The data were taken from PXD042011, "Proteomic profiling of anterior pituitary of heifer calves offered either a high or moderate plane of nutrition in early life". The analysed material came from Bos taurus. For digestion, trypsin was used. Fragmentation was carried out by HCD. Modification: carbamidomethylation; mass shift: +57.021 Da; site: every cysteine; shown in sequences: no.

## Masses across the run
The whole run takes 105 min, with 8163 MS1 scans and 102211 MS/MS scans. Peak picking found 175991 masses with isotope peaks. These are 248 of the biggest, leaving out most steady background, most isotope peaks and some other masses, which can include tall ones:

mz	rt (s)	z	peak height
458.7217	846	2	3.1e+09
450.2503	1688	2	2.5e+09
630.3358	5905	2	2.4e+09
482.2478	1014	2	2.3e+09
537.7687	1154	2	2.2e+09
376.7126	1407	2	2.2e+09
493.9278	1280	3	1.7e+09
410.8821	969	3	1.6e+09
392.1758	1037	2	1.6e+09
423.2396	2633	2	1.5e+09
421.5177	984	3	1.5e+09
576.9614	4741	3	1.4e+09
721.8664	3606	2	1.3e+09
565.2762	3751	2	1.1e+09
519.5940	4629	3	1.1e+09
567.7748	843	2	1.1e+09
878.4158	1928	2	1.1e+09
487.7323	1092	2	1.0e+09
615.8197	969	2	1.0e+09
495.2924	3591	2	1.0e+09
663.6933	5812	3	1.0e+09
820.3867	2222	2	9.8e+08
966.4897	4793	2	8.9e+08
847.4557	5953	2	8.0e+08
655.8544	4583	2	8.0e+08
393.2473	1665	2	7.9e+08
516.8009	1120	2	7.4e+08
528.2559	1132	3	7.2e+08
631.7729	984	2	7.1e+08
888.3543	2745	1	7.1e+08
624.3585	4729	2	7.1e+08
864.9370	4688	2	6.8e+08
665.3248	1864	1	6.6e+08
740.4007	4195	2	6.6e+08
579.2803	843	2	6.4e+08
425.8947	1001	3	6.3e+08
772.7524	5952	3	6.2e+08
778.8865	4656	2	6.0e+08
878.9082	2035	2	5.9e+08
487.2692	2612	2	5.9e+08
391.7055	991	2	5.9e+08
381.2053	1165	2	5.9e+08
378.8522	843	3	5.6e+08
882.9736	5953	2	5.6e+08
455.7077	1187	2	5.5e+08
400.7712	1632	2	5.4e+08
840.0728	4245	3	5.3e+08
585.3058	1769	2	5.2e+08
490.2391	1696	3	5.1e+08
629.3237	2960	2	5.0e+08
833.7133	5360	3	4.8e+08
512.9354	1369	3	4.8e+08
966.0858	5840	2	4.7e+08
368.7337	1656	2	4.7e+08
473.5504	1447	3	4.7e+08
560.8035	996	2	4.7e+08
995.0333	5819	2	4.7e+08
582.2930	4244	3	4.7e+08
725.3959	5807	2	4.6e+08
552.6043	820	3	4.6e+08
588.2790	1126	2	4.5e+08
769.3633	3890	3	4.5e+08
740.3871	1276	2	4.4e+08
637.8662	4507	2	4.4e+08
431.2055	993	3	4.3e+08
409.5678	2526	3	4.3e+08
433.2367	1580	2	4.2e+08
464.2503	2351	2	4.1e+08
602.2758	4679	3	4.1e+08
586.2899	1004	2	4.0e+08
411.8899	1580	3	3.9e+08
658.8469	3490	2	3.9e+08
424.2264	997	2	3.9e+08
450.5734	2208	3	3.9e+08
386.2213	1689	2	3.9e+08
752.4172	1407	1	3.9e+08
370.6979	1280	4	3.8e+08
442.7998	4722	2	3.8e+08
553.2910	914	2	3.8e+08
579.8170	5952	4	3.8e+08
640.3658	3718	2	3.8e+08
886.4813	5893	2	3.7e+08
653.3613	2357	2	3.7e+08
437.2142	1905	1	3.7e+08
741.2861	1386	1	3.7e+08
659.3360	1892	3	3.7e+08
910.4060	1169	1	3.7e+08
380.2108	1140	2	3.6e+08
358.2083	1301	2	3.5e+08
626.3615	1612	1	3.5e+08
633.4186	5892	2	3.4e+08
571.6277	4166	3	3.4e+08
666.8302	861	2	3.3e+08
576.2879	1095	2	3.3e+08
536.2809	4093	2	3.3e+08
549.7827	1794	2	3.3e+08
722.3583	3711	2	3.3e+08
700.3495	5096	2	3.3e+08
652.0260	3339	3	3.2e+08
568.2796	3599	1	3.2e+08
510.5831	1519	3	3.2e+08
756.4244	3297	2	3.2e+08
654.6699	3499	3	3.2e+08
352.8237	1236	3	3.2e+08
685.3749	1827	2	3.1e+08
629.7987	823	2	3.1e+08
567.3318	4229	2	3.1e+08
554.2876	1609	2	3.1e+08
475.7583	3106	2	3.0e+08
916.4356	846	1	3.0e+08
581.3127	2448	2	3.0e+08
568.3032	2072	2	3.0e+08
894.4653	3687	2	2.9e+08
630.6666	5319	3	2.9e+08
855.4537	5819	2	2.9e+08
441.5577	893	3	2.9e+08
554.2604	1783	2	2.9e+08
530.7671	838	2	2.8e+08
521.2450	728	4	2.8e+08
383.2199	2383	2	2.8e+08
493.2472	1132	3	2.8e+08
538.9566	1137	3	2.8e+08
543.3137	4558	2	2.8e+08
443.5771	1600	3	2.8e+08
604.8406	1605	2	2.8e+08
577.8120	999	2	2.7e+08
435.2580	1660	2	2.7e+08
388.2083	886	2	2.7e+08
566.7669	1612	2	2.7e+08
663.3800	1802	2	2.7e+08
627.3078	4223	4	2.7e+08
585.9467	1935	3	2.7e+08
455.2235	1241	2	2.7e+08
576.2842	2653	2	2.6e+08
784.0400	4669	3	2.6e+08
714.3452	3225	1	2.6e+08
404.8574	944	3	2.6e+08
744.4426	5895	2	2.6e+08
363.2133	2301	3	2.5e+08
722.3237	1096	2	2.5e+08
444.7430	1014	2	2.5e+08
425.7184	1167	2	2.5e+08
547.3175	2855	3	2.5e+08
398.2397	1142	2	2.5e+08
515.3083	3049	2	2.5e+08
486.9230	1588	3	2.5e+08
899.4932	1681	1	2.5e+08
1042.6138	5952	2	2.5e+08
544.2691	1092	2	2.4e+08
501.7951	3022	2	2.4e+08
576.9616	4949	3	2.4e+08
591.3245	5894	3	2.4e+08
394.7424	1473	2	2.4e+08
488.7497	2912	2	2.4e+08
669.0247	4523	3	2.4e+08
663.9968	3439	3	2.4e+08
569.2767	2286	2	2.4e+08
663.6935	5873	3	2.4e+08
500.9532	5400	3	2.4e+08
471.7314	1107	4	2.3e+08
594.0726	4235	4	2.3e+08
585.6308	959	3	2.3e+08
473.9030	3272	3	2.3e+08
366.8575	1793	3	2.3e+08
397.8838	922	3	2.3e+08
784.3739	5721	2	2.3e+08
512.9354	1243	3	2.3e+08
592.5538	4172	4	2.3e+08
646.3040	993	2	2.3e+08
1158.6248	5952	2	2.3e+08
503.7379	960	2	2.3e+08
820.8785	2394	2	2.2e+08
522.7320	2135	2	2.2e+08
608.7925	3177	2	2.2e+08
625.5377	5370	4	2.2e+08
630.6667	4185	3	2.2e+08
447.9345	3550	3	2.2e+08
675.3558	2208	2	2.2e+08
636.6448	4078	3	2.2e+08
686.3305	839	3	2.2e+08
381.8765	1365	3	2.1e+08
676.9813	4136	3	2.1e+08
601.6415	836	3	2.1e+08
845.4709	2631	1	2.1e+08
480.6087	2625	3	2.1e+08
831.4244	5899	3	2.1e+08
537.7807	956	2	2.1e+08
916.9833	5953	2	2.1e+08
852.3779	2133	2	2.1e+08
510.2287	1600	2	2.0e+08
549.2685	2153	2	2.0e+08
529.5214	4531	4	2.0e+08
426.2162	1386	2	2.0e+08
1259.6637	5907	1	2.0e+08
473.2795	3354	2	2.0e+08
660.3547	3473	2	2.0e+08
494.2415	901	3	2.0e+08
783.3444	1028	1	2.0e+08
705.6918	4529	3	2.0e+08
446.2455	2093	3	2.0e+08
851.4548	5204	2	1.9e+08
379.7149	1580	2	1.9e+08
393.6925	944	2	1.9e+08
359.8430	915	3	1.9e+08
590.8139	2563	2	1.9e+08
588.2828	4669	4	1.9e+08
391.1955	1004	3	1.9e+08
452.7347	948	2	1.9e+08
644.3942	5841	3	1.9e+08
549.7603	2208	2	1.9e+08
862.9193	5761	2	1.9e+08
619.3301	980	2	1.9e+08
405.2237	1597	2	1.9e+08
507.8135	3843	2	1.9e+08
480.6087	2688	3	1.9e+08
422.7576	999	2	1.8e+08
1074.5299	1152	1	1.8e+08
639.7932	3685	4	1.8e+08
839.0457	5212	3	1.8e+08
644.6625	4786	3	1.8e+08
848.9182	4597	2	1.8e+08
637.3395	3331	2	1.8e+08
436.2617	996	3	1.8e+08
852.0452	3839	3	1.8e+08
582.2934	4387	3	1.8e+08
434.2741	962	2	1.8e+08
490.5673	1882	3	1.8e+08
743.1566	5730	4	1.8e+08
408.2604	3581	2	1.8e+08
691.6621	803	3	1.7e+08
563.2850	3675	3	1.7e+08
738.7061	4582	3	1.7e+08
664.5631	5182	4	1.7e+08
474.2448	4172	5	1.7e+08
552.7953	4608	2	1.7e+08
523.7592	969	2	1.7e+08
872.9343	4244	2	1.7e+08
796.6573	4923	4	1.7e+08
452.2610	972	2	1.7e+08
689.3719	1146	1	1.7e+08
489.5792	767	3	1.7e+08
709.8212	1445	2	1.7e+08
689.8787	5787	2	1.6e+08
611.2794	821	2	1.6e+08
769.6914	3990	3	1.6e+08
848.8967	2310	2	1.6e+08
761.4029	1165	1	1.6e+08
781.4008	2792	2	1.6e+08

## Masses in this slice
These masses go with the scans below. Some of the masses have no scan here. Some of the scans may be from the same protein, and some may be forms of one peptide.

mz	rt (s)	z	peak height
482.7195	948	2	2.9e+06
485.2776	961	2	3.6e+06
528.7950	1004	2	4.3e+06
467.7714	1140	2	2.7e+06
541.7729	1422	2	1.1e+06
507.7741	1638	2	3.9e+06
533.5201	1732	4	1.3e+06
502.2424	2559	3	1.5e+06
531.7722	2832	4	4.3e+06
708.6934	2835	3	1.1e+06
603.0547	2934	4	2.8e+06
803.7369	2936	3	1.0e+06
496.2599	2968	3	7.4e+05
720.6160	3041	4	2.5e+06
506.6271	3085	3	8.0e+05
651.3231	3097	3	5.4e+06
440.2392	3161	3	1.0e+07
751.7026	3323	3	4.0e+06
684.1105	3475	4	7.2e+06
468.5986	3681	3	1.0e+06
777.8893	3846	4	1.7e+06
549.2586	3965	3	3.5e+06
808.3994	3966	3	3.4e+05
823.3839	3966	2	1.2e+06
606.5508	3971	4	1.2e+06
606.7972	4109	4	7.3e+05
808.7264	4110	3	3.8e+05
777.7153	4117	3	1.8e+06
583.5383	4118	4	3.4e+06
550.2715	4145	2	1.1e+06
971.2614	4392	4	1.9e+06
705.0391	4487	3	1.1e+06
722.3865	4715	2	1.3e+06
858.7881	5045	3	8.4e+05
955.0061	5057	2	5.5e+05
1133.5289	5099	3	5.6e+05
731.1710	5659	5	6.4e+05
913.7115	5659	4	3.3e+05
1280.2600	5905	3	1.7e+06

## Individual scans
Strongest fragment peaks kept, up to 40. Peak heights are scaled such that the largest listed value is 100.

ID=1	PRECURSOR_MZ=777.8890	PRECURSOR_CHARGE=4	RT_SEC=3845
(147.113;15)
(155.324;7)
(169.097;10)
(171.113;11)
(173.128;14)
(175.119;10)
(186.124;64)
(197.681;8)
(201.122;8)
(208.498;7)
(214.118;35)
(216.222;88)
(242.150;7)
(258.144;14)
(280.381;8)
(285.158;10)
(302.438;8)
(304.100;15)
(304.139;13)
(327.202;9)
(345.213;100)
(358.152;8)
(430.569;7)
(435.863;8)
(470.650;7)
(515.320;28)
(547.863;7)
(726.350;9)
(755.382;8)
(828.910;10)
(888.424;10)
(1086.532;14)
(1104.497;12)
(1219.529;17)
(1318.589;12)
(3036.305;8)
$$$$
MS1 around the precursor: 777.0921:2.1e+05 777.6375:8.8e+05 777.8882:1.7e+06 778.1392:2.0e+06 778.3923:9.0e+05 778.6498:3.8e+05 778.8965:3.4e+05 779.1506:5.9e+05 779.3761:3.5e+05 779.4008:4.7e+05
Suggested sequence: NVAGHYISPFHDIPLKVDSEEEN[Deamidated]GIPTK as its M+1 isotope (very likely, 90%)
Source protein: inorganic diphosphatase (PPA2, A0A3Q1LXA8)
Explained peaks: 147.113 y(1)+, 345.213 y(3)+, 515.320 y(5)+, 888.424 y(8)+, 1104.497 y(10)+, 1219.529 y(11)+, 1318.589 y(12)+, 828.910 y(15)++, 214.118 b(2)+, 285.158 b(3)+, 755.382 b(7)+, 1086.532 b(10)+, 726.350 b(13)++, 327.202 y(3)-H2O+, 186.124 a(2)+, 171.113 internal-VA, 173.128 internal-IS-CO, 201.122 internal-IS, 358.152 internal-GHY

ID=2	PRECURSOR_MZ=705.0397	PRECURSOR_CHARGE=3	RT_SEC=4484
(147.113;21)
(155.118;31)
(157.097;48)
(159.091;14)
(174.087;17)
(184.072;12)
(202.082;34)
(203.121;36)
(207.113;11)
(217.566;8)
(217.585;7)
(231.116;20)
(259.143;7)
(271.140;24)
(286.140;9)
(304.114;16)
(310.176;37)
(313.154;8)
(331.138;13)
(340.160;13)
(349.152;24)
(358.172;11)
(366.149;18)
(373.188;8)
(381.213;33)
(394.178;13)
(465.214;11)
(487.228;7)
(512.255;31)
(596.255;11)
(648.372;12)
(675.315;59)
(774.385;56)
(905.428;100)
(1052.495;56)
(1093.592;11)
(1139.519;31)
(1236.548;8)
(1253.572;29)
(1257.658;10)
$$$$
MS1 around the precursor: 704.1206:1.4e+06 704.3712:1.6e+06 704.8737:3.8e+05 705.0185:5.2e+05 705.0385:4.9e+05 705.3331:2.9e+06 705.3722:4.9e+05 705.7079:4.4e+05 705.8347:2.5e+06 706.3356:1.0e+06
Suggested sequence: VMELVDAVYGPYKPYQLK (toss-up, 55%)
Source protein: Conserved oligomeric Golgi complex subunit 7 (COG7, A2VDR8), if the peptide is right
Explained peaks: 147.113 y(1)+, 648.372 y(5)+, 1093.592 y(9)+, 231.116 b(2)+, 203.121 a(2)+
Probably co-isolated: GVNSFMVYMAYK/2 at m/z 705.33, with 157.097 b(2)+, 271.140 b(3)+, 310.176 y(2)+, 358.172 b(4)+, 381.213 y(3)+, 512.255 y(4)+, 675.315 y(5)+, 774.385 y(6)+, 905.428 y(7)+, 1052.495 y(8)+, 1139.519 y(9)+, 1253.572 y(10)+

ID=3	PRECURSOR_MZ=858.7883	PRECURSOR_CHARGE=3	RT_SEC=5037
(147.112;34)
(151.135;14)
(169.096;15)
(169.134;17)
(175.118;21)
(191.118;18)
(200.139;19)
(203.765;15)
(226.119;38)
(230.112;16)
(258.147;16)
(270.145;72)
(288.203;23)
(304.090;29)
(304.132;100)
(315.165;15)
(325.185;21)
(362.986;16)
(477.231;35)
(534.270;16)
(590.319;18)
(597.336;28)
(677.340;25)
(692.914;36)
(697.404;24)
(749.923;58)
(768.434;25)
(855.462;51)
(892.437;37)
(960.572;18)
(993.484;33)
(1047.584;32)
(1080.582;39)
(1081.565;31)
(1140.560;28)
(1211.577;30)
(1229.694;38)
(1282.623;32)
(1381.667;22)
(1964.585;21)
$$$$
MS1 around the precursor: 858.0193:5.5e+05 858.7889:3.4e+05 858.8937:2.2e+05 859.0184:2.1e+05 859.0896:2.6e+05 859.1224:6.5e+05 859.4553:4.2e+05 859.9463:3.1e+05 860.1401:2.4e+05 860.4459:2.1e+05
Suggested sequence: NRLEALASPQIVAAFTSQSIDQSK (near certain, 99%)
Source protein: Conserved oligomeric Golgi complex subunit 7 (COG7, A2VDR8)
Explained peaks: 147.112 y(1)+, 477.231 y(4)+, 590.319 y(5)+, 677.340 y(6)+, 892.437 y(8)+, 993.484 y(9)+, 1140.560 y(10)+, 1211.577 y(11)+, 1282.623 y(12)+, 697.404 b(6)+, 768.434 b(7)+, 855.462 b(8)+, 1080.582 b(10)+, 597.336 b(11)++, 230.112 y(4)-H2O++

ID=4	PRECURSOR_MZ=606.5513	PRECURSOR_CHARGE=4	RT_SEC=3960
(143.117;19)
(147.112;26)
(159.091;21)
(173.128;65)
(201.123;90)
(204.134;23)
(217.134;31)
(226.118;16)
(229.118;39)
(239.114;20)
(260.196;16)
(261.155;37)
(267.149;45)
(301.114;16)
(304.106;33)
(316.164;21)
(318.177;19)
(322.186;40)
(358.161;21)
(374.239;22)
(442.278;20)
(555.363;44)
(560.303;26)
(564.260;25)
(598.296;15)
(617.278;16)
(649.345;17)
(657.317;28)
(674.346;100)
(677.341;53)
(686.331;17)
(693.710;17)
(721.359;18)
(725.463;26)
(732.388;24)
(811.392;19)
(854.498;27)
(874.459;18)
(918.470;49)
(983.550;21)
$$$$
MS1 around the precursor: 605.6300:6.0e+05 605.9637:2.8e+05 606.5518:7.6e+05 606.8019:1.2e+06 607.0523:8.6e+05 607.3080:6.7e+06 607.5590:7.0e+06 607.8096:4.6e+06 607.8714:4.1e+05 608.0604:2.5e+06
Suggested sequence: FREMIPFAVVGSDHEYQVNGK (very likely, 90%)
Source protein: Septin 9 (SEPTIN9, A0A3Q1MB56)
Explained peaks: 147.112 y(1)+, 204.134 y(2)+, 318.177 y(3)+, 617.278 y(11)++, 564.260 b(4)+, 677.341 b(5)+, 649.345 a(5)+
Probably co-isolated: ALHFEGVEIHSGFQSLNADINK/4 at m/z 607.31, with 261.155 y(2)+, 322.186 b(3)+, 374.239 y(3)+, 560.303 y(5)+, 598.296 b(5)+, 674.346 y(6)+, 874.459 y(8)+

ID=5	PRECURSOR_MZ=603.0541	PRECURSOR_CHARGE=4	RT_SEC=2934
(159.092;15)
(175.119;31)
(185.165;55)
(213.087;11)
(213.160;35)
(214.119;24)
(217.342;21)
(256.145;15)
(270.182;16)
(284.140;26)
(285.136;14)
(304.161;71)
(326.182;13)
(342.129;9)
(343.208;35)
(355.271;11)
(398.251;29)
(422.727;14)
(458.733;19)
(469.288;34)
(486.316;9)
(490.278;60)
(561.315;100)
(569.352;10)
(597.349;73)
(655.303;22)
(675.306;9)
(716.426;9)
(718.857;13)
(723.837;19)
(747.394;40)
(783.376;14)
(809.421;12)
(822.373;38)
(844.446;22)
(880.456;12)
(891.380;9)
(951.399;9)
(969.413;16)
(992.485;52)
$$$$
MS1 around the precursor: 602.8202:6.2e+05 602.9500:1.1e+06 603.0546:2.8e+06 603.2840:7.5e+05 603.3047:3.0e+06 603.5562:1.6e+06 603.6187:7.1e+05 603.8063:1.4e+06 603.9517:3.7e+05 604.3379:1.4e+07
Suggested sequence: RAAVAQPDAKDTPDEPWAFPAR (near certain, 99%)
Source protein: Staphylococcal nuclease domain-containing protein 1 (SND1, Q863B3)
Explained peaks: 175.119 y(1)+, 343.208 y(3)+, 490.278 y(4)+, 561.315 y(5)+, 747.394 y(6)+, 844.446 y(7)+, 422.727 y(7)++, 398.251 b(4)+, 469.288 b(5)+, 597.349 b(6)+, 809.421 b(8)+, 880.456 b(9)+, 718.857 b(14)++, 783.376 b(15)++, 326.182 y(3)-NH3+, 569.352 a(6)+, 213.087 internal-PD, 256.145 internal-PW-CO, 284.140 internal-PW, 342.129 internal-PDE, 159.092 imm(W)

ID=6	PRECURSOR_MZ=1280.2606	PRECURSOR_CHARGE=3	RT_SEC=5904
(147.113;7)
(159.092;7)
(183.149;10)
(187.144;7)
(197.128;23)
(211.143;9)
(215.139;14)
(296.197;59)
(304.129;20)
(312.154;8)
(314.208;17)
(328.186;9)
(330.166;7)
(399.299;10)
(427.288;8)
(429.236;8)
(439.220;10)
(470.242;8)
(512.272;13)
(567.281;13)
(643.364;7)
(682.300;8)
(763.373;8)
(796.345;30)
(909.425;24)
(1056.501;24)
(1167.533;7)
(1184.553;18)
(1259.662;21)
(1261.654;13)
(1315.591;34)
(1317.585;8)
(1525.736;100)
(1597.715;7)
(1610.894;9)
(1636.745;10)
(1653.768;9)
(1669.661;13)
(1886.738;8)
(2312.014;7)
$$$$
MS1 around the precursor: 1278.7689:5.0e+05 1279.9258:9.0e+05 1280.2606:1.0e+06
Suggested sequence: LTVIDTPGFGDHINNENCWQPIMQFINDQYEK as its M+2 isotope (very likely, 85%)
Source protein: Septin 9 (SEPTIN9, A0A3Q1MB56)
Explained peaks: 147.113 y(1)+, 439.220 y(3)+, 567.281 y(4)+, 682.300 y(5)+, 796.345 y(6)+, 909.425 y(7)+, 1056.501 y(8)+, 1184.553 y(9)+, 1315.591 y(10)+, 1525.736 y(12)+, 763.373 y(12)++, 1653.768 y(13)+, 1597.715 y(26)++, 215.139 b(2)+, 314.208 b(3)+, 427.288 b(4)+, 643.364 b(6)+, 2312.014 b(20)+, 1167.533 y(9)-NH3+, 1636.745 y(13)-NH3+, 197.128 b(2)-H2O+, 296.197 b(3)-H2O+, 187.144 a(2)+, 399.299 a(4)+, 183.149 internal-PI-CO, 211.143 internal-PI, 312.154 internal-IDT-H2O, 328.186 internal-VID, 330.166 internal-IDT, 429.236 internal-TVID, 470.242 internal-QPIM, 159.092 imm(W)

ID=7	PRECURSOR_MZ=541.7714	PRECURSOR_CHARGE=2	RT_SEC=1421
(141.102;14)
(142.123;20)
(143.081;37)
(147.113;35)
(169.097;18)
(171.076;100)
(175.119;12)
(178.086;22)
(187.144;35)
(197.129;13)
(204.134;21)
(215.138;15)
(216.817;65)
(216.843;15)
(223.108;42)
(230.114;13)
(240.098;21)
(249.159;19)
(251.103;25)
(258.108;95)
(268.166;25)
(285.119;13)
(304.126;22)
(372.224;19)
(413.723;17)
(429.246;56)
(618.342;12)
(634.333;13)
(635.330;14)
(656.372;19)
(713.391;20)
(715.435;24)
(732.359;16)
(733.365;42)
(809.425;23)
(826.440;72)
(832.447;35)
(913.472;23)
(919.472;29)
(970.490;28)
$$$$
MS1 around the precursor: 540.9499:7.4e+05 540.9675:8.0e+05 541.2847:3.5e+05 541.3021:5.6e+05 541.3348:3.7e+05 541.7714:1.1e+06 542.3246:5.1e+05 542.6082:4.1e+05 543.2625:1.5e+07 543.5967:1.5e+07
Suggested sequence: YSVDQETLK (near certain, 99%)
Source protein: Neurolysin, mitochondrial (NLN, A2VDQ5)
Explained peaks: 147.113 y(1)+, 618.342 y(5)+, 733.365 y(6)+, 832.447 y(7)+, 919.472 y(8)+, 251.103 b(2)+, 223.108 a(2)+

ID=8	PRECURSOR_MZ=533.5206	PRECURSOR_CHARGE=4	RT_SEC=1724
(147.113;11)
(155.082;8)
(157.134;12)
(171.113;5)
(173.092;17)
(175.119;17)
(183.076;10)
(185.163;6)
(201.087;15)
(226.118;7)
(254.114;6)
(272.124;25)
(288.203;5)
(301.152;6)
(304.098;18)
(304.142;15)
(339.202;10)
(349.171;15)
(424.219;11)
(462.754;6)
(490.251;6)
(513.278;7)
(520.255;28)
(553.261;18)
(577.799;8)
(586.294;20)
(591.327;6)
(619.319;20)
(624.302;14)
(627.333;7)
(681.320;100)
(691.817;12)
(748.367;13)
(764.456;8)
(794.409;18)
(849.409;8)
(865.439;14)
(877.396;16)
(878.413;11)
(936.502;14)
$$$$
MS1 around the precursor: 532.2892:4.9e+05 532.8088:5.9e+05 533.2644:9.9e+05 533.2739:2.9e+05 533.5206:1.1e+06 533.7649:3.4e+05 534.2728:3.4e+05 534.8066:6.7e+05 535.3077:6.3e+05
Suggested sequence: RSFEVEEVETPNSTPPRR as its M+1 isotope (very likely, 90%)
Source protein: Septin 9 (SEPTIN9, A0A3Q1MB56)
Explained peaks: 175.119 y(1)+, 462.754 y(8)++, 513.278 y(9)++, 577.799 y(10)++, 627.333 y(11)++, 520.255 b(4)+, 619.319 b(5)+, 748.367 b(6)+, 877.396 b(7)+, 553.261 b(9)++, 591.327 a(5)+, 849.409 a(7)+

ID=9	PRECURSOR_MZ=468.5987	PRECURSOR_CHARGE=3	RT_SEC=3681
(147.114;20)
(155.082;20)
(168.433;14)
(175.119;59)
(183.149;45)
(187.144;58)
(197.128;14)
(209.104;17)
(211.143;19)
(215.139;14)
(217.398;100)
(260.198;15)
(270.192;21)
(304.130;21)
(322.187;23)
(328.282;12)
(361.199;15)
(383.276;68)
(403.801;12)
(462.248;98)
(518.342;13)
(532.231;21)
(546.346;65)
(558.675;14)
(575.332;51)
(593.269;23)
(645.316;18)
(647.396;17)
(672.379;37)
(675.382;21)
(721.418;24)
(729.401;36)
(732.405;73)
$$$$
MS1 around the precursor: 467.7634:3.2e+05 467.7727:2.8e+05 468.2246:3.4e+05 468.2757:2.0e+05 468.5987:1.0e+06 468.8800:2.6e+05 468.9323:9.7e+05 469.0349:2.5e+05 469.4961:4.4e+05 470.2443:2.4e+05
Suggested sequence: RLIYEGPLTWR (near certain, 99%)
Source protein: Rho guanine nucleotide exchange factor 1 (ARHGEF1, A0AAA9TE39)
Explained peaks: 175.119 y(1)+, 361.199 y(2)+, 462.248 y(3)+, 575.332 y(4)+, 672.379 y(5)+, 729.401 y(6)+, 270.192 b(2)+, 383.276 b(3)+, 546.346 b(4)+, 675.382 b(5)+, 732.405 b(6)+, 518.342 a(4)+, 155.082 internal-GP, 183.149 internal-PL-CO, 187.144 internal-LT-CO, 197.128 internal-LT-H2O, 211.143 internal-PL, 215.139 internal-LT

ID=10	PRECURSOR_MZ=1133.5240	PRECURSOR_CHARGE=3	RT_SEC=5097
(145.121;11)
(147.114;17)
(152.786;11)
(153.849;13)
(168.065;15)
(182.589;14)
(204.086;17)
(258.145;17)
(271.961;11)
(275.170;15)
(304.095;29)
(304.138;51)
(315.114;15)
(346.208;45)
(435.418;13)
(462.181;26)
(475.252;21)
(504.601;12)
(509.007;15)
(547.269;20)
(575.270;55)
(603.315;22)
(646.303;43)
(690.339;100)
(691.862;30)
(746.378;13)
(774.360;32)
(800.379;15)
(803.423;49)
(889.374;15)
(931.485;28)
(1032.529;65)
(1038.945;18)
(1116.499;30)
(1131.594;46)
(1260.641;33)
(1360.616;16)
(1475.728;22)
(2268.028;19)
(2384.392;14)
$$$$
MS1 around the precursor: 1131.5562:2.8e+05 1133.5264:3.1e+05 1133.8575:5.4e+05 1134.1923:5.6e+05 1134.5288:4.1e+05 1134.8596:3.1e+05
Suggested sequence: PGCFIAGADLNMLNSCTTSQEVTQISQEAQK (near certain, 99%)
Source protein: Trifunctional enzyme subunit alpha, mitochondrial (HADHA, Q3SZ00)
Explained peaks: 147.114 y(1)+, 275.170 y(2)+, 346.208 y(3)+, 475.252 y(4)+, 603.315 y(5)+, 690.339 y(6)+, 803.423 y(7)+, 931.485 y(8)+, 1032.529 y(9)+, 1131.594 y(10)+, 1260.641 y(11)+, 1475.728 y(13)+, 315.114 b(3)+, 462.181 b(4)+, 575.270 b(5)+, 646.303 b(6)+, 774.360 b(8)+, 889.374 b(9)+, 1116.499 b(11)+, 1360.616 b(13)+, 258.145 y(2)-NH3+, 547.269 a(5)+

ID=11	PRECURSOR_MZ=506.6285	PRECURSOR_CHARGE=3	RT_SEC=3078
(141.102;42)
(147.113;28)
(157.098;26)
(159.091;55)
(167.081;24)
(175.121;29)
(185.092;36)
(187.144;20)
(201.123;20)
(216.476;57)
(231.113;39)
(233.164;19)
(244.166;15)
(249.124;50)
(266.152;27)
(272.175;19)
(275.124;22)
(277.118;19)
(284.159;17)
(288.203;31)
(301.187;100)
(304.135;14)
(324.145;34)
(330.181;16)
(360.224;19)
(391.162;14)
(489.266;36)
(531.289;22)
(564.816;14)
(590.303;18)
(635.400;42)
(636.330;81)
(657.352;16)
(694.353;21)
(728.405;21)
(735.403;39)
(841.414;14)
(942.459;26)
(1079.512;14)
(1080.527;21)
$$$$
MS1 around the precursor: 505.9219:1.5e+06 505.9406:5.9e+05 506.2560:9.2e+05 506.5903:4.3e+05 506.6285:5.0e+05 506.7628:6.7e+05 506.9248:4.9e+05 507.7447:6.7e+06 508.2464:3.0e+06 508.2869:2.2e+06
Suggested sequence: GHQGPLPPVPLHLR (very likely, 90%)
Source protein: ATPase WRNIP1 (WRNIP1, A6QR70)
Explained peaks: 175.121 y(1)+, 288.203 y(2)+, 635.400 y(5)+, 590.303 b(6)+

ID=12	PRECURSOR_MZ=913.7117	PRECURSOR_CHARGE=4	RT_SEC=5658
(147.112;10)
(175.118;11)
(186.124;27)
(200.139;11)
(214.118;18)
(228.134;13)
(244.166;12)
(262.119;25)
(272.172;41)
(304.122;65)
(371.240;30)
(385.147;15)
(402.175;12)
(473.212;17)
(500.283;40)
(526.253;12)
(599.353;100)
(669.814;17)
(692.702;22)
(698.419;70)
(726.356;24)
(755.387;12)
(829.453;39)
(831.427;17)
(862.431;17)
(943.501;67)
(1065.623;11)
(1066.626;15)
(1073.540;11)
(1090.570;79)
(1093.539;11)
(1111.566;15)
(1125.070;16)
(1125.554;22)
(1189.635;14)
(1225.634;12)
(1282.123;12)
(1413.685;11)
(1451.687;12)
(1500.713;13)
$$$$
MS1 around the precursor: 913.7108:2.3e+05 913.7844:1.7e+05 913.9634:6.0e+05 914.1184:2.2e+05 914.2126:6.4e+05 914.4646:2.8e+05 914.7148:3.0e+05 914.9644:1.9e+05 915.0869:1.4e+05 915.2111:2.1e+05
Suggested sequence: NVAGHYISPFHDIPLKVDSEENVFNMVVEVPR (very likely, 90%)
Source protein: a variant or close relative of inorganic diphosphatase (PPA2, A0A3Q1LXA8)
Explained peaks: 175.118 y(1)+, 272.172 y(2)+, 371.240 y(3)+, 186.124 y(3)++, 500.283 y(4)+, 599.353 y(5)+, 698.419 y(6)+, 829.453 y(7)+, 943.501 y(8)+, 1090.570 y(9)+, 1189.635 y(10)+, 214.118 b(2)+, 755.387 b(7)+, 669.814 b(12)++, 726.356 b(13)++, 831.427 b(15)++, 1073.540 y(9)-NH3+, 228.134 internal-VAG, 262.119 internal-FN

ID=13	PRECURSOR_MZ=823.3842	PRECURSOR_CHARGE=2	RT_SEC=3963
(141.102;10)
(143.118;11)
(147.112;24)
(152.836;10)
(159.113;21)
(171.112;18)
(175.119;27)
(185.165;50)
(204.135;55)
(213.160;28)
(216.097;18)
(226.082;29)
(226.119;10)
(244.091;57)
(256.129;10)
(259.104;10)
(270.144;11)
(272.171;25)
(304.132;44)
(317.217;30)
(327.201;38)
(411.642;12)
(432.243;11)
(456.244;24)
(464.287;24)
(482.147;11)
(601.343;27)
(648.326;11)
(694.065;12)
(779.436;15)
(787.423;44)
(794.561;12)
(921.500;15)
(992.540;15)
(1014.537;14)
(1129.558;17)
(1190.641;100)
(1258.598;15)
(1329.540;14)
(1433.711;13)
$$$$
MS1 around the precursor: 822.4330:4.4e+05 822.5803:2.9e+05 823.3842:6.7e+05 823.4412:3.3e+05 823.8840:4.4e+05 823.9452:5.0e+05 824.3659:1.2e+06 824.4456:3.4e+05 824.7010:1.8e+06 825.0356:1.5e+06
Suggested sequence: GSNEEDQVWHFLGK (near certain, 99%)
Source protein: inorganic diphosphatase (PPA2, A0A3Q1LXA8)
Explained peaks: 147.112 y(1)+, 204.135 y(2)+, 317.217 y(3)+, 464.287 y(4)+, 601.343 y(5)+, 787.423 y(6)+, 1014.537 y(8)+, 1129.558 y(9)+, 1258.598 y(10)+, 259.104 b(3)+, 1329.540 b(11)+
Probably co-isolated: VINEPTAAALAYGLDK/2 at m/z 823.44, with 213.160 b(2)+, 327.201 b(3)+, 432.243 y(4)+, 456.244 b(4)+, 921.500 y(9)+, 992.540 y(10)+, 1190.641 y(12)+

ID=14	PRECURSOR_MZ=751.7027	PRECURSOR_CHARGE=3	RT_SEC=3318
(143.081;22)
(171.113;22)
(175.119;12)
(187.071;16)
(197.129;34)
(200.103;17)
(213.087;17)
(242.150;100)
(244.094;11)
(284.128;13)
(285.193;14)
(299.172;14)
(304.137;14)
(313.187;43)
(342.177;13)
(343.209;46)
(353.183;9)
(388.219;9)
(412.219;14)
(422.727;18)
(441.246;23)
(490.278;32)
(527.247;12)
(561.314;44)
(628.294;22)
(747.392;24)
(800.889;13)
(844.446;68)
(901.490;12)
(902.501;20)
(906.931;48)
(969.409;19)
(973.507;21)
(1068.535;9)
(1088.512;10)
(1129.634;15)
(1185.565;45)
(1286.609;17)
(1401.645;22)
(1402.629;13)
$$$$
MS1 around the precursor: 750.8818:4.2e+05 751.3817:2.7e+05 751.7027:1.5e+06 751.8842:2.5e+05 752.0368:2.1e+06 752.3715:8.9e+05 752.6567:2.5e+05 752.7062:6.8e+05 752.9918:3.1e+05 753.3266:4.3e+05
Compared with scan 5, this peptide measures about 156.10 Da lighter. The peaks in common include scan 5's y(1)+, y(3)+, y(4)+, y(5)+, y(6)+, y(7)+ and y(7)++. Moved by the same mass: that scan's b(4)+ to 242.150 (b(3)+ here), b(5)+ to 313.187 (b(4)+ here), b(6)+ to 441.246 (b(5)+ here).
Suggested sequence: AAVAQPDAKDTPDEPWAFPAR (near certain, 99%)
Source protein: Staphylococcal nuclease domain-containing protein 1 (SND1, Q863B3)
Explained peaks: 175.119 y(1)+, 343.209 y(3)+, 490.278 y(4)+, 561.314 y(5)+, 747.392 y(6)+, 844.446 y(7)+, 422.727 y(7)++, 1088.512 y(9)+, 1185.565 y(10)+, 1286.609 y(11)+, 1401.645 y(12)+, 800.889 y(14)++, 906.931 y(16)++, 143.081 b(2)+, 242.150 b(3)+, 313.187 b(4)+, 441.246 b(5)+, 1068.535 b(11)+, 285.193 a(4)+, 171.113 internal-AV, 187.071 internal-DA, 200.103 internal-AQ, 213.087 internal-PD, 299.172 internal-VAQ, 412.219 internal-PDAK, 527.247 internal-PDAKD, 628.294 internal-PDAKDT

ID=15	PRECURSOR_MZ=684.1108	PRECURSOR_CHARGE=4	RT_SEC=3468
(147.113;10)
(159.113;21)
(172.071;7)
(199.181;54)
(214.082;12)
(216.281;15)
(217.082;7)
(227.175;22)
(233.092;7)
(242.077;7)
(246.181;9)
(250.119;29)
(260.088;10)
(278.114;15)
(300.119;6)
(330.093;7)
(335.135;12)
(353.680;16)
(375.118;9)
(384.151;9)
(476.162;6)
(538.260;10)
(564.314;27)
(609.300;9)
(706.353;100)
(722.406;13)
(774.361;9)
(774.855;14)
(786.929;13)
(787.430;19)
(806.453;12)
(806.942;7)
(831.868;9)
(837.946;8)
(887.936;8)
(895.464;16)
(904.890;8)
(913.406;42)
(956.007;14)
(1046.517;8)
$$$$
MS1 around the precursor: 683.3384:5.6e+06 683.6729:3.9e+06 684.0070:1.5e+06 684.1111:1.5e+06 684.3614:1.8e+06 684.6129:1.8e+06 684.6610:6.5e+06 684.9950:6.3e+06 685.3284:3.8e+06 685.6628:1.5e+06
Suggested sequence: KVNVTVDYIRPASPATDTVPAFSER (toss-up, 60%)
Source protein: Staphylococcal nuclease domain-containing protein 1 (SND1, Q863B3), if the peptide is right
Explained peaks: 538.260 y(4)+, 609.300 y(5)+, 706.353 y(6)+, 353.680 y(6)++, 722.406 b(13)++, 806.453 b(15)++, 956.007 b(18)-H2O++

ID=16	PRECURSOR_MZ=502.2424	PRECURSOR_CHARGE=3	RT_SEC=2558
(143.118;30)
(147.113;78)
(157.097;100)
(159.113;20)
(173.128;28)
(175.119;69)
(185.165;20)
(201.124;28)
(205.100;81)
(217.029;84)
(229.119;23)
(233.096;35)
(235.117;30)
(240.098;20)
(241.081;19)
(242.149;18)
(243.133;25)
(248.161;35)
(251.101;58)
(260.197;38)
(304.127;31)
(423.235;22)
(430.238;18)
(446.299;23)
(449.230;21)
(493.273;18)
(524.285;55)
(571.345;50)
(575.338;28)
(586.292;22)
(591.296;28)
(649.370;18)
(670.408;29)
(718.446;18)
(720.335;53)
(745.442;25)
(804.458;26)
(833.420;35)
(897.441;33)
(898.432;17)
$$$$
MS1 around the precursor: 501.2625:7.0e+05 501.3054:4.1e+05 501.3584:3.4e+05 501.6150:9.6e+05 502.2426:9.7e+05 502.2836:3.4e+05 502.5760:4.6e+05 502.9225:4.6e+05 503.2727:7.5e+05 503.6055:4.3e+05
Suggested sequence: TMLDFPQHVSSDK (very likely, 90%)
Source protein: Neurolysin, mitochondrial (NLN, A2VDQ5)
Explained peaks: 147.113 y(1)+, 897.441 y(8)+, 449.230 y(8)++, 233.096 b(2)+, 205.100 a(2)+

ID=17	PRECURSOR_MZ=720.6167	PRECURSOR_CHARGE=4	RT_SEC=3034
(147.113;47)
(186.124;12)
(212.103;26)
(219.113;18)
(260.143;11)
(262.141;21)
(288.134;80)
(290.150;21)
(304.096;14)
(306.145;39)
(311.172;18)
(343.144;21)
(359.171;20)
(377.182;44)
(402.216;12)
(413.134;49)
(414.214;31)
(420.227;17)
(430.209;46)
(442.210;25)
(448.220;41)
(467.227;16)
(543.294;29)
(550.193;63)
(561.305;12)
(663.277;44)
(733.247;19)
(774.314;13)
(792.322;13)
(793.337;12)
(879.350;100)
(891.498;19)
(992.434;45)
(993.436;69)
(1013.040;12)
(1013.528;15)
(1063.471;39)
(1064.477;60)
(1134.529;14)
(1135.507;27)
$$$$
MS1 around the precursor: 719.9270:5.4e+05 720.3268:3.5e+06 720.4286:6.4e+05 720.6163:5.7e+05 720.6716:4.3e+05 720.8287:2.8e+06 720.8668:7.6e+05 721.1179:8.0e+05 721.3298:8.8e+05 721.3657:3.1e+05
Suggested sequence: MPNVPSTQPAIMKPTEEHPAYTQIAK (toss-up, 60%)
Source protein: Secretory carrier-associated membrane protein (SCAMP1, Q3T0D2), if the peptide is right
Explained peaks: 147.113 y(1)+, 891.498 y(8)+, 1013.040 y(18)++, 343.144 b(3)+, 442.210 b(4)+, 414.214 a(4)+

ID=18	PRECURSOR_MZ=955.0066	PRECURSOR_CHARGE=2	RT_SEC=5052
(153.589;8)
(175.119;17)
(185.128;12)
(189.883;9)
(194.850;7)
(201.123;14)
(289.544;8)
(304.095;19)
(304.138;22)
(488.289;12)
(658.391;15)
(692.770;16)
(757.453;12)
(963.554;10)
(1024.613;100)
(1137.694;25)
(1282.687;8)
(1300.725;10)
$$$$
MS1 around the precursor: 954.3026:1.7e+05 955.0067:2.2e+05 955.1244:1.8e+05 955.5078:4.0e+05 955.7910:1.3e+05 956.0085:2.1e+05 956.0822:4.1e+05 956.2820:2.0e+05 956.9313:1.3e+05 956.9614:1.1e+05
Suggested sequence: AYDGTTYLPGIVGLNNIK (very likely, 90%)
Source protein: Ubiquitin carboxyl-terminal hydrolase 39 (USP39, A6QQX8)
Explained peaks: 488.289 y(4)+, 658.391 y(6)+, 757.453 y(7)+, 1024.613 y(10)+, 1137.694 y(11)+

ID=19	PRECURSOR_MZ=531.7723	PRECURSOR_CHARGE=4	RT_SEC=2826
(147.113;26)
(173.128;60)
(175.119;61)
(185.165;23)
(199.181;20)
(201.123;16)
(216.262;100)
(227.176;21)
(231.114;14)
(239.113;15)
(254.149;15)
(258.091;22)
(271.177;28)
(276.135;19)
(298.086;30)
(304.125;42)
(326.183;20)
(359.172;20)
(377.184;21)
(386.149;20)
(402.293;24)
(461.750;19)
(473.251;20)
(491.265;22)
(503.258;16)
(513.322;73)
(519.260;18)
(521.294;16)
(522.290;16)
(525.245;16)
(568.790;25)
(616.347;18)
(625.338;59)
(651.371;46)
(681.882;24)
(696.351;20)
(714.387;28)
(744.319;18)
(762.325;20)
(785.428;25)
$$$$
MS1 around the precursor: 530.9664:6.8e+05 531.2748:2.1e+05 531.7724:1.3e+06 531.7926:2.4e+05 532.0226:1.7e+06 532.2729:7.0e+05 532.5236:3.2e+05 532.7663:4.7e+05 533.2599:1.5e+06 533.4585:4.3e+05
Suggested sequence: QFTPCQLLVDHANNPNKK (near certain, 99%)
Source protein: Trifunctional enzyme subunit alpha, mitochondrial (HADHA, Q3SZ00)
Explained peaks: 147.113 y(1)+, 714.387 y(6)+, 785.428 y(7)+, 461.750 y(8)++, 519.260 y(9)++, 568.790 y(10)++, 625.338 y(11)++, 681.882 y(12)++, 276.135 b(2)+, 377.184 b(3)+, 762.325 b(6)+, 359.172 b(3)-H2O+, 744.319 b(6)-H2O+, 386.149 internal-PCQ

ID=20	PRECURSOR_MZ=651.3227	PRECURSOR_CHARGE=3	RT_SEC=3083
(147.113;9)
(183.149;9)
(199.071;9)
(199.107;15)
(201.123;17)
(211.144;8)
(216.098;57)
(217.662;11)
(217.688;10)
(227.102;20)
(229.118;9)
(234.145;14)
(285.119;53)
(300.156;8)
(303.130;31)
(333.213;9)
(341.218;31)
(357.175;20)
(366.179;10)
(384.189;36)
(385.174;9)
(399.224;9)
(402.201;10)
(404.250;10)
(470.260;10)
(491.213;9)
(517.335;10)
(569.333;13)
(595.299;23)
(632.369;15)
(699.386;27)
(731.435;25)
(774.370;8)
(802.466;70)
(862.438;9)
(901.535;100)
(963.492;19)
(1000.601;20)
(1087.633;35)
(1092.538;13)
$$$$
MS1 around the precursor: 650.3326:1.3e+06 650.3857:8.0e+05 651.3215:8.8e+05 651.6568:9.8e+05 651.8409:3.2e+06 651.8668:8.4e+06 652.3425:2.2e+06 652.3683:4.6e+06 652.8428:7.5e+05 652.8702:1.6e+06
Suggested sequence: IPEGKPENQFAFNGEFK (toss-up, 60%)
Source protein: inorganic diphosphatase (PPA2, A0A3Q1LXA8), if the peptide is right
Explained peaks: 147.113 y(1)+, 211.144 b(2)+, 183.149 a(2)+
Probably co-isolated: TNSVVAVDLAVSK/2 at m/z 651.87, with 216.098 b(2)+, 234.145 y(2)+, 303.130 b(3)+, 333.213 y(3)+, 402.201 b(4)+, 404.250 y(4)+, 517.335 y(5)+, 731.435 y(7)+, 802.466 y(8)+, 901.535 y(9)+, 1000.601 y(10)+, 1087.633 y(11)+

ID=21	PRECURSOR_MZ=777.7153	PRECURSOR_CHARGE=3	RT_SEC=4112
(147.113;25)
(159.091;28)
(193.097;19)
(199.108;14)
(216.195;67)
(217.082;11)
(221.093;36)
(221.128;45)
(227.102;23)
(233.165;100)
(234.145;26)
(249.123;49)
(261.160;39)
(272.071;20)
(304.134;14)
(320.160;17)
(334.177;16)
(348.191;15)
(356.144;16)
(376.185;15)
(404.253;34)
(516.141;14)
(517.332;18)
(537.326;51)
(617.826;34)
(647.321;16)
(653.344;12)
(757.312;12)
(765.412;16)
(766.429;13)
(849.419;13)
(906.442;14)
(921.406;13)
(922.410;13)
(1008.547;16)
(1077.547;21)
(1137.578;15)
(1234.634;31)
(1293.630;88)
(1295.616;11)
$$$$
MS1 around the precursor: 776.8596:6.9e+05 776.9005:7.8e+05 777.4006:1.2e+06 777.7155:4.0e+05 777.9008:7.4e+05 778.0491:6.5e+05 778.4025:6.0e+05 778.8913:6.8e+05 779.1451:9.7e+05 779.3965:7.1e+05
Suggested sequence: GYIWNYGALPQTWEDPHRK (very likely, 90%)
Source protein: inorganic diphosphatase (PPA2, A0A3Q1LXA8)
Explained peaks: 147.113 y(1)+, 537.326 y(4)+, 1293.630 y(10)+, 647.321 y(10)++, 849.419 y(14)++, 906.442 y(15)++, 221.093 b(2)+, 334.177 b(3)+, 193.097 a(2)+, 757.312 internal-PQTWED, 159.091 imm(W)

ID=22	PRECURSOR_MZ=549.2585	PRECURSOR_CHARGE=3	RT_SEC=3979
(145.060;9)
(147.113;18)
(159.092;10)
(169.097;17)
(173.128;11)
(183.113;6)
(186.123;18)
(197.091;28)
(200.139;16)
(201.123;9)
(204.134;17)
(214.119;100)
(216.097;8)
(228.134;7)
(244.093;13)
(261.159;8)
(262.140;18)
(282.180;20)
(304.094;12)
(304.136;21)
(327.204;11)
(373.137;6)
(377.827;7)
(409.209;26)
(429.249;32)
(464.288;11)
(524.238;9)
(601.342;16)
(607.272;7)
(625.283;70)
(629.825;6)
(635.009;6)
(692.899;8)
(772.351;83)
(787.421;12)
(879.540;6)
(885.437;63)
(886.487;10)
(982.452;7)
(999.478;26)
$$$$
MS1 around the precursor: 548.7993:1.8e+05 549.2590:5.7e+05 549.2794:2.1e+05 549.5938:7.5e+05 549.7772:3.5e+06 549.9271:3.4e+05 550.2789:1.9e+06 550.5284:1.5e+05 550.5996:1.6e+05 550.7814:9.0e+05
The same neutral mass as scan 13, in a different charge state and at about the same time. Recurring here: scan 13's y(1)+, y(2)+, y(4)+, y(5)+ and y(6)+.
Suggested sequence: GSNEEDQVWHFLGK (very likely, 90%)
Source protein: inorganic diphosphatase (PPA2, A0A3Q1LXA8)
Explained peaks: 147.113 y(1)+, 204.134 y(2)+, 464.288 y(4)+, 601.342 y(5)+, 787.421 y(6)+, 886.487 y(7)+, 629.825 y(10)++, 145.060 b(2)+, 186.123 y(2)-H2O+, 159.092 imm(W)
Probably co-isolated: VNLFTDFDK/2 at m/z 549.78, with 214.119 b(2)+, 262.140 y(2)+, 327.204 b(3)+, 409.209 y(3)+, 625.283 y(5)+, 772.351 y(6)+, 885.437 y(7)+, 999.478 y(8)+

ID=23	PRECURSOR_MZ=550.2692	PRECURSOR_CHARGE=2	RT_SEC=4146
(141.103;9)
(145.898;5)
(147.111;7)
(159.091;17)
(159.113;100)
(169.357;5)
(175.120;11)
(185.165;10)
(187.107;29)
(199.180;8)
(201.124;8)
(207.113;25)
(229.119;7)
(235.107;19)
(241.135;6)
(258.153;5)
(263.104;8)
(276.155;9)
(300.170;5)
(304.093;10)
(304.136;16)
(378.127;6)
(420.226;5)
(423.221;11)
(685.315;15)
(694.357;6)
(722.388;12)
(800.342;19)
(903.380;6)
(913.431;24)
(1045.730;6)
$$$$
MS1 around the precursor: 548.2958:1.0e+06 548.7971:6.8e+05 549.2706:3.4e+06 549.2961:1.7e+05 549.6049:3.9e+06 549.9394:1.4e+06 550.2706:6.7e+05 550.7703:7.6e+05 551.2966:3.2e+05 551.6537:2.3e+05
Suggested sequence: SVLDFDFEK (near certain, 99%)
Source protein: Ubiquitin carboxyl-terminal hydrolase 39 (USP39, A6QQX8)
Explained peaks: 147.111 y(1)+, 276.155 y(2)+, 423.221 y(3)+, 685.315 y(5)+, 800.342 y(6)+, 913.431 y(7)+, 187.107 b(2)+, 159.113 a(2)+, 201.124 internal-LD-CO, 229.119 internal-LD, 235.107 internal-DF-CO, 263.104 internal-DF, 378.127 internal-DFD

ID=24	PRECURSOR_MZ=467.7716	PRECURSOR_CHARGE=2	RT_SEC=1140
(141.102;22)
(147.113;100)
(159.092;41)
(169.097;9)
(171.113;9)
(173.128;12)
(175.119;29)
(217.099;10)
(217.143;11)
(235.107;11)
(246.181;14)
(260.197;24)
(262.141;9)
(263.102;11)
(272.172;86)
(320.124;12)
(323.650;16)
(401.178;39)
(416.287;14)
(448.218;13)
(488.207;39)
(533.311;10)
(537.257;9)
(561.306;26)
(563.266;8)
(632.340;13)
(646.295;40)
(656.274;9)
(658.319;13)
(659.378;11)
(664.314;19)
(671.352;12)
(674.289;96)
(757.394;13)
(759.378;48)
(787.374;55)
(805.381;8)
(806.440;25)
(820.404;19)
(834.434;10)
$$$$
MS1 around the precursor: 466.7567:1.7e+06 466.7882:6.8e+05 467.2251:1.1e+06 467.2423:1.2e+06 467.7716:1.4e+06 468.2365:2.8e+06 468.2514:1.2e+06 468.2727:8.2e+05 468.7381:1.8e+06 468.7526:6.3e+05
Suggested sequence: KFQDLGVK (near certain, 99%)
Source protein: Septin 9 (SEPTIN9, A0A3Q1MB56)
Explained peaks: 147.113 y(1)+, 246.181 y(2)+, 416.287 y(4)+, 659.378 y(6)+, 806.440 y(7)+, 632.340 b(5)+, 671.352 b(6)-H2O+

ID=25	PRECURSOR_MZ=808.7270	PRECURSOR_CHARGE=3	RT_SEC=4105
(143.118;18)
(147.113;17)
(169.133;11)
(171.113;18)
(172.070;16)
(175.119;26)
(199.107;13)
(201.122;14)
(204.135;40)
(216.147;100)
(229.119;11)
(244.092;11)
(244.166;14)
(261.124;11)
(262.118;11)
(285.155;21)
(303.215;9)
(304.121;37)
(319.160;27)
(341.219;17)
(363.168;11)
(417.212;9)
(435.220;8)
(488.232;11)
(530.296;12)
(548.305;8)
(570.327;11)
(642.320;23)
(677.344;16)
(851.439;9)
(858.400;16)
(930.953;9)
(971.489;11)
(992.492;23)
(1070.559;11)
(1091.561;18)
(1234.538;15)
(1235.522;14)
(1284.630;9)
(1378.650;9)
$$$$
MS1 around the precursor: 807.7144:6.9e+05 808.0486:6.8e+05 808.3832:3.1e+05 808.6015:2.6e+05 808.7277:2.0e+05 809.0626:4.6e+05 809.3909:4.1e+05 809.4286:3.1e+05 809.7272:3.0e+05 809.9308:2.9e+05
Relative to scan 4, the neutral mass is about 0.98 Da heavier. The peaks in common include scan 4's b(5)+, y(1)+ and y(2)+. Shifted by that mass: scan 4's y(3)+ to 319.160.
Suggested sequence: FREMIPFAVVGSDHEYQVN[Deamidated]GK (near certain, 99%)
Source protein: Septin 9 (SEPTIN9, A0A3Q1MB56)
Explained peaks: 147.113 y(1)+, 204.135 y(2)+, 319.160 y(3)+, 488.232 y(8)++, 1234.538 y(11)+, 930.953 y(17)++, 677.344 b(5)+, 992.492 b(8)+, 1091.561 b(9)+, 858.400 b(15)++

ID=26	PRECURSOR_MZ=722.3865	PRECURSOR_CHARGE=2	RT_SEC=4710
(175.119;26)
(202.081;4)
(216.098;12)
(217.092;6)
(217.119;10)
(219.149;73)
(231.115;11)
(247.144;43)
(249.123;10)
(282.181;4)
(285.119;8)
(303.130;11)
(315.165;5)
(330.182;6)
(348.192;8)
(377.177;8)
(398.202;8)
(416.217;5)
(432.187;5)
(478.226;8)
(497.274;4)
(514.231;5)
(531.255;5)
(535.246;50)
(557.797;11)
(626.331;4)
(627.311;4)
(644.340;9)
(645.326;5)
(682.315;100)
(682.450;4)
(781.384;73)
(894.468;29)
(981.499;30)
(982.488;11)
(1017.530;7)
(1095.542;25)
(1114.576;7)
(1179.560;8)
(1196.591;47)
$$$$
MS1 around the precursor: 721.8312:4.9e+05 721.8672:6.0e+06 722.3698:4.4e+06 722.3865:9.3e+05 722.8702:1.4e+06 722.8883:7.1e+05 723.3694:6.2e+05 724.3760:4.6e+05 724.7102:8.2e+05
Suggested sequence: VMVPPAVAFELDR (very likely, 90%)
Source protein: Rho guanine nucleotide exchange factor 1 (ARHGEF1, A0AAA9TE39)
Explained peaks: 175.119 y(1)+, 1017.530 y(9)+, 1114.576 y(10)+, 557.797 y(10)++, 231.115 b(2)+, 330.182 b(3)+, 416.217 y(7)-H2O++
Probably co-isolated: VFTNSLVFGTSDR/2 at m/z 721.87, with 247.144 b(2)+, 348.192 b(3)+, 377.177 y(3)+, 478.226 y(4)+, 535.246 y(5)+, 682.315 y(6)+, 781.384 y(7)+, 894.468 y(8)+, 981.499 y(9)+, 1095.542 y(10)+, 1196.591 y(11)+

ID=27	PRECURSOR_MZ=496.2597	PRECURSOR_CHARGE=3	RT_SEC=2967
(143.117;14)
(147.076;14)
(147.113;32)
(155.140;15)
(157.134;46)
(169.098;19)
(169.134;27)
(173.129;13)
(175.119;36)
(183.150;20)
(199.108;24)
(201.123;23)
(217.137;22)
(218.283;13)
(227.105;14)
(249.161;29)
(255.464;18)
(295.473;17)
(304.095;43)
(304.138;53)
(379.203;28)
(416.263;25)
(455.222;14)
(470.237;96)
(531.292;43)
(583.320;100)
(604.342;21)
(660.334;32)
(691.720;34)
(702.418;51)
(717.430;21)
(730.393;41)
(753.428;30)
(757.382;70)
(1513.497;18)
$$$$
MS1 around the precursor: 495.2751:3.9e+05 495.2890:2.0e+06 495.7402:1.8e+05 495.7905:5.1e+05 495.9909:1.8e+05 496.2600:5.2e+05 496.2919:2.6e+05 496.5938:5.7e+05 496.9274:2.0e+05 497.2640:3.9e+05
Suggested sequence: TRPDLFPEDLQR (near certain, 99%)
Source protein: Rho guanine nucleotide exchange factor 1 (ARHGEF1, A0AAA9TE39)
Explained peaks: 175.119 y(1)+, 416.263 y(3)+, 531.292 y(4)+, 660.334 y(5)+, 757.382 y(6)+, 379.203 y(6)++, 470.237 b(4)+, 583.320 b(5)+, 730.393 b(6)+, 227.105 b(4)-NH3++

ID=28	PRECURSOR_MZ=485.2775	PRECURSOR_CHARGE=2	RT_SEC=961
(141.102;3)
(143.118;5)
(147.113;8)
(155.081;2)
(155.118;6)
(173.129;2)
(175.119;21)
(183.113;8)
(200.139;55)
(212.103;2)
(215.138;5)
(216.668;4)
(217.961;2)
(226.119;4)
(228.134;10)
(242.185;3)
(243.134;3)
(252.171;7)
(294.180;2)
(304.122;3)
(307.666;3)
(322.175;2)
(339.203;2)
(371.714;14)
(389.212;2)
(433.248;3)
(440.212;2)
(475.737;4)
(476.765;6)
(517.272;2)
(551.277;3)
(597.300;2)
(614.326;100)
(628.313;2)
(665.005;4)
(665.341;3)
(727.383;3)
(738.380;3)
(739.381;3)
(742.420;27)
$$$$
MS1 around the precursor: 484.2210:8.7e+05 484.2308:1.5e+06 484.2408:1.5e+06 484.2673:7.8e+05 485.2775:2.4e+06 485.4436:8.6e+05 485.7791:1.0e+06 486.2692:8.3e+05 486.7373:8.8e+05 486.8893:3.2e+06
Suggested sequence: unknown

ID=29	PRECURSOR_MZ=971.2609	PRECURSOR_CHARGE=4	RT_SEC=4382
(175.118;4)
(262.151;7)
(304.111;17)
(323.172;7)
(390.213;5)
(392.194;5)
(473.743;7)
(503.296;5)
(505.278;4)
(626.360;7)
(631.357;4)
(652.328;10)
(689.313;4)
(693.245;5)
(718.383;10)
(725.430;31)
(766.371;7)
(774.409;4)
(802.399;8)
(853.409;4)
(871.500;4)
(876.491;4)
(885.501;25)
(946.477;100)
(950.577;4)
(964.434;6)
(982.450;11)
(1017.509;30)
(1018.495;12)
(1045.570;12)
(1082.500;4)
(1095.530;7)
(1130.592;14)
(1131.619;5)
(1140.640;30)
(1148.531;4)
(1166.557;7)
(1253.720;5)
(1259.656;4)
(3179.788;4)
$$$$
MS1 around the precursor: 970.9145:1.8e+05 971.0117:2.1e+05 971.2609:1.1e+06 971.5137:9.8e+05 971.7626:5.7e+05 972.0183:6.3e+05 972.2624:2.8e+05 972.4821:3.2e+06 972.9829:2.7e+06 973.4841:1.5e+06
Suggested sequence: RVEIQVPKPAEGPASPIPPQSLENSELAPMSQLQSR as its M+1 isotope (very likely, 90%)
Source protein: Septin 9 (SEPTIN9, A0A3Q1MB56)
Explained peaks: 175.118 y(1)+, 262.151 y(2)+, 390.213 y(3)+, 503.296 y(4)+, 631.357 y(5)+, 718.383 y(6)+, 946.477 y(8)+, 473.743 y(8)++, 1017.509 y(9)+, 1130.592 y(10)+, 1259.656 y(11)+, 626.360 b(5)+, 725.430 b(6)+, 950.577 b(8)+, 885.501 b(17)++, 876.491 b(17)-H2O++, 323.172 internal-PPQ, 652.328 internal-PPQSLE

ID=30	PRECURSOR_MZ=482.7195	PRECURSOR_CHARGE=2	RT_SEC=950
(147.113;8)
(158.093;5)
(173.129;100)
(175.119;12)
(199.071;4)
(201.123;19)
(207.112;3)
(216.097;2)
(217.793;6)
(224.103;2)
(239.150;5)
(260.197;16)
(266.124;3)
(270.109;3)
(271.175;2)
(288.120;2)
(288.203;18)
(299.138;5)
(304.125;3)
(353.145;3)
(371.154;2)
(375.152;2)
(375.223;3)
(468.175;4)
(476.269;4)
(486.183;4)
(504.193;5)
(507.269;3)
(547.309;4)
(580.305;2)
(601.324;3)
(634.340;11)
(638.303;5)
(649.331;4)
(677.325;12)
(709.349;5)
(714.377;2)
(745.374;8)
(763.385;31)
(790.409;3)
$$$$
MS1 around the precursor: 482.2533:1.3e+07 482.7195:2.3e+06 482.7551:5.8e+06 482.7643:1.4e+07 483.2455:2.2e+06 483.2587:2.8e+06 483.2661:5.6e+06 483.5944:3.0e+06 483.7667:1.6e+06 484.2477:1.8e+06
Suggested sequence: unassigned

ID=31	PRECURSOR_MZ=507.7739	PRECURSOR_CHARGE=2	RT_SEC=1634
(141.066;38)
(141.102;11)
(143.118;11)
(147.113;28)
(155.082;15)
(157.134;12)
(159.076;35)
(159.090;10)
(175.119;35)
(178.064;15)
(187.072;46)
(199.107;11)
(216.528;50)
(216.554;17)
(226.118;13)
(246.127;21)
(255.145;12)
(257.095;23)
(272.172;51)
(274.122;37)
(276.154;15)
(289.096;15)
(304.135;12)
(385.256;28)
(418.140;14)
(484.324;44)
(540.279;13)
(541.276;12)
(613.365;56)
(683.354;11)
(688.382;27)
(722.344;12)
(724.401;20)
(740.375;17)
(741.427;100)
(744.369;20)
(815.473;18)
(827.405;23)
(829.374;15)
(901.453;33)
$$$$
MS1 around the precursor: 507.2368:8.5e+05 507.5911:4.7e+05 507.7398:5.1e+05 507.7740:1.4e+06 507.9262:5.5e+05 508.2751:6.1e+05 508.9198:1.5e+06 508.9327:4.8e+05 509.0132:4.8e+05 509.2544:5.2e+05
Suggested sequence: ICQEVLPR (near certain, 99%)
Source protein: Glioblastoma amplified sequence (NIPSNAP2, Q3SWX4)
Explained peaks: 175.119 y(1)+, 272.172 y(2)+, 385.256 y(3)+, 484.324 y(4)+, 613.365 y(5)+, 741.427 y(6)+, 901.453 y(7)+, 274.122 b(2)+, 255.145 y(2)-NH3+, 724.401 y(6)-NH3+, 246.127 a(2)+, 289.096 internal-CQ, 418.140 internal-CQE

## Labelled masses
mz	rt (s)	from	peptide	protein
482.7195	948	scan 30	unknown	-
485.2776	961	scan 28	unknown	-
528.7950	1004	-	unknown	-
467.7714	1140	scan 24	KFQDLGVK	SEPTIN9
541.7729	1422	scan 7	YSVDQETLK	NLN
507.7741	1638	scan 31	ICQEVLPR	NIPSNAP2
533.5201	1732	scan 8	RSFEVEEVETPNSTPPRR as its M+1 isotope	SEPTIN9
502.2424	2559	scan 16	TMLDFPQHVSSDK	NLN
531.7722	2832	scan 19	QFTPCQLLVDHANNPNKK	HADHA
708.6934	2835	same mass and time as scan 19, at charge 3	QFTPCQLLVDHANNPNKK	HADHA
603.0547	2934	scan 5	RAAVAQPDAKDTPDEPWAFPAR	SND1
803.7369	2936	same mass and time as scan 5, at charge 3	RAAVAQPDAKDTPDEPWAFPAR	SND1
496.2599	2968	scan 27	TRPDLFPEDLQR	ARHGEF1
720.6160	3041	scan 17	MPNVPSTQPAIMKPTEEHPAYTQIAK (uncertain)	SCAMP1, if the peptide is right
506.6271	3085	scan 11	GHQGPLPPVPLHLR	WRNIP1
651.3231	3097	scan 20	IPEGKPENQFAFNGEFK (uncertain)	PPA2, if the peptide is right
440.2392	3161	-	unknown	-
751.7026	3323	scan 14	AAVAQPDAKDTPDEPWAFPAR	SND1
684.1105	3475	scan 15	KVNVTVDYIRPASPATDTVPAFSER (uncertain)	SND1, if the peptide is right
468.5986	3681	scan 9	RLIYEGPLTWR	ARHGEF1
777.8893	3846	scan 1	NVAGHYISPFHDIPLKVDSEEEN[Deamidated]GIPTK as its M+1 isotope	PPA2
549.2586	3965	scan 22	GSNEEDQVWHFLGK	PPA2
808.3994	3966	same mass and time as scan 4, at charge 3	FREMIPFAVVGSDHEYQVNGK	SEPTIN9
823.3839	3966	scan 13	GSNEEDQVWHFLGK	PPA2
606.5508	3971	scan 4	FREMIPFAVVGSDHEYQVNGK	SEPTIN9
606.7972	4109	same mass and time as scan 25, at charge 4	FREMIPFAVVGSDHEYQVN[Deamidated]GK	SEPTIN9
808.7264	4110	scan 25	FREMIPFAVVGSDHEYQVN[Deamidated]GK	SEPTIN9
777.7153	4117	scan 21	GYIWNYGALPQTWEDPHRK	PPA2
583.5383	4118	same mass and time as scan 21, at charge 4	GYIWNYGALPQTWEDPHRK	PPA2
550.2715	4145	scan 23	SVLDFDFEK	USP39
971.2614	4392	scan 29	RVEIQVPKPAEGPASPIPPQSLENSELAPMSQLQSR as its M+1 isotope	SEPTIN9
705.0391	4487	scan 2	VMELVDAVYGPYKPYQLK (uncertain)	COG7, if the peptide is right
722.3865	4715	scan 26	VMVPPAVAFELDR	ARHGEF1
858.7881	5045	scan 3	NRLEALASPQIVAAFTSQSIDQSK	COG7
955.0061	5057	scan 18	AYDGTTYLPGIVGLNNIK	USP39
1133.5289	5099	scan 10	PGCFIAGADLNMLNSCTTSQEVTQISQEAQK	HADHA
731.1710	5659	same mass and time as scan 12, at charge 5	NVAGHYISPFHDIPLKVDSEENVFNMVVEVPR	a variant or close relative of PPA2
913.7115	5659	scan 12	NVAGHYISPFHDIPLKVDSEENVFNMVVEVPR	a variant or close relative of PPA2
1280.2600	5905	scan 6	LTVIDTPGFGDHINNENCWQPIMQFINDQYEK as its M+2 isotope	SEPTIN9

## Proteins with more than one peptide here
- Scans 1, 12, 13, 21 and 22: 4 peptides of inorganic diphosphatase (PPA2, A0A3Q1LXA8) or of its close relatives. Scan 20 may belong here too.
- Scans 4, 6, 8, 24, 25 and 29: 5 peptides of Septin 9 (SEPTIN9, A0A3Q1MB56). These scans cover residues 29-46, 62-69, 186-221, 357-388 and 490-510 of its 585 residues.
- Scans 5 and 14: 2 peptides of Staphylococcal nuclease domain-containing protein 1 (SND1, Q863B3). These scans cover residues 62-83 of its 910 residues. Scan 15 may belong here too.
- Scans 7 and 16: 2 peptides of Neurolysin, mitochondrial (NLN, A2VDQ5). These scans cover residues 104-116 and 373-381 of its 704 residues.
- Scans 9, 26 and 27: 3 peptides of Rho guanine nucleotide exchange factor 1 (ARHGEF1, A0AAA9TE39). These scans cover residues 240-264 and 775-785 of its 1040 residues.
- Scans 10 and 19: 2 peptides of Trifunctional enzyme subunit alpha, mitochondrial (HADHA, Q3SZ00). These scans cover residues 95-125 and 743-760 of its 763 residues.
- Scans 18 and 23: 2 peptides of Ubiquitin carboxyl-terminal hydrolase 39 (USP39, A6QQX8). These scans cover residues 114-122 and 214-231 of its 565 residues.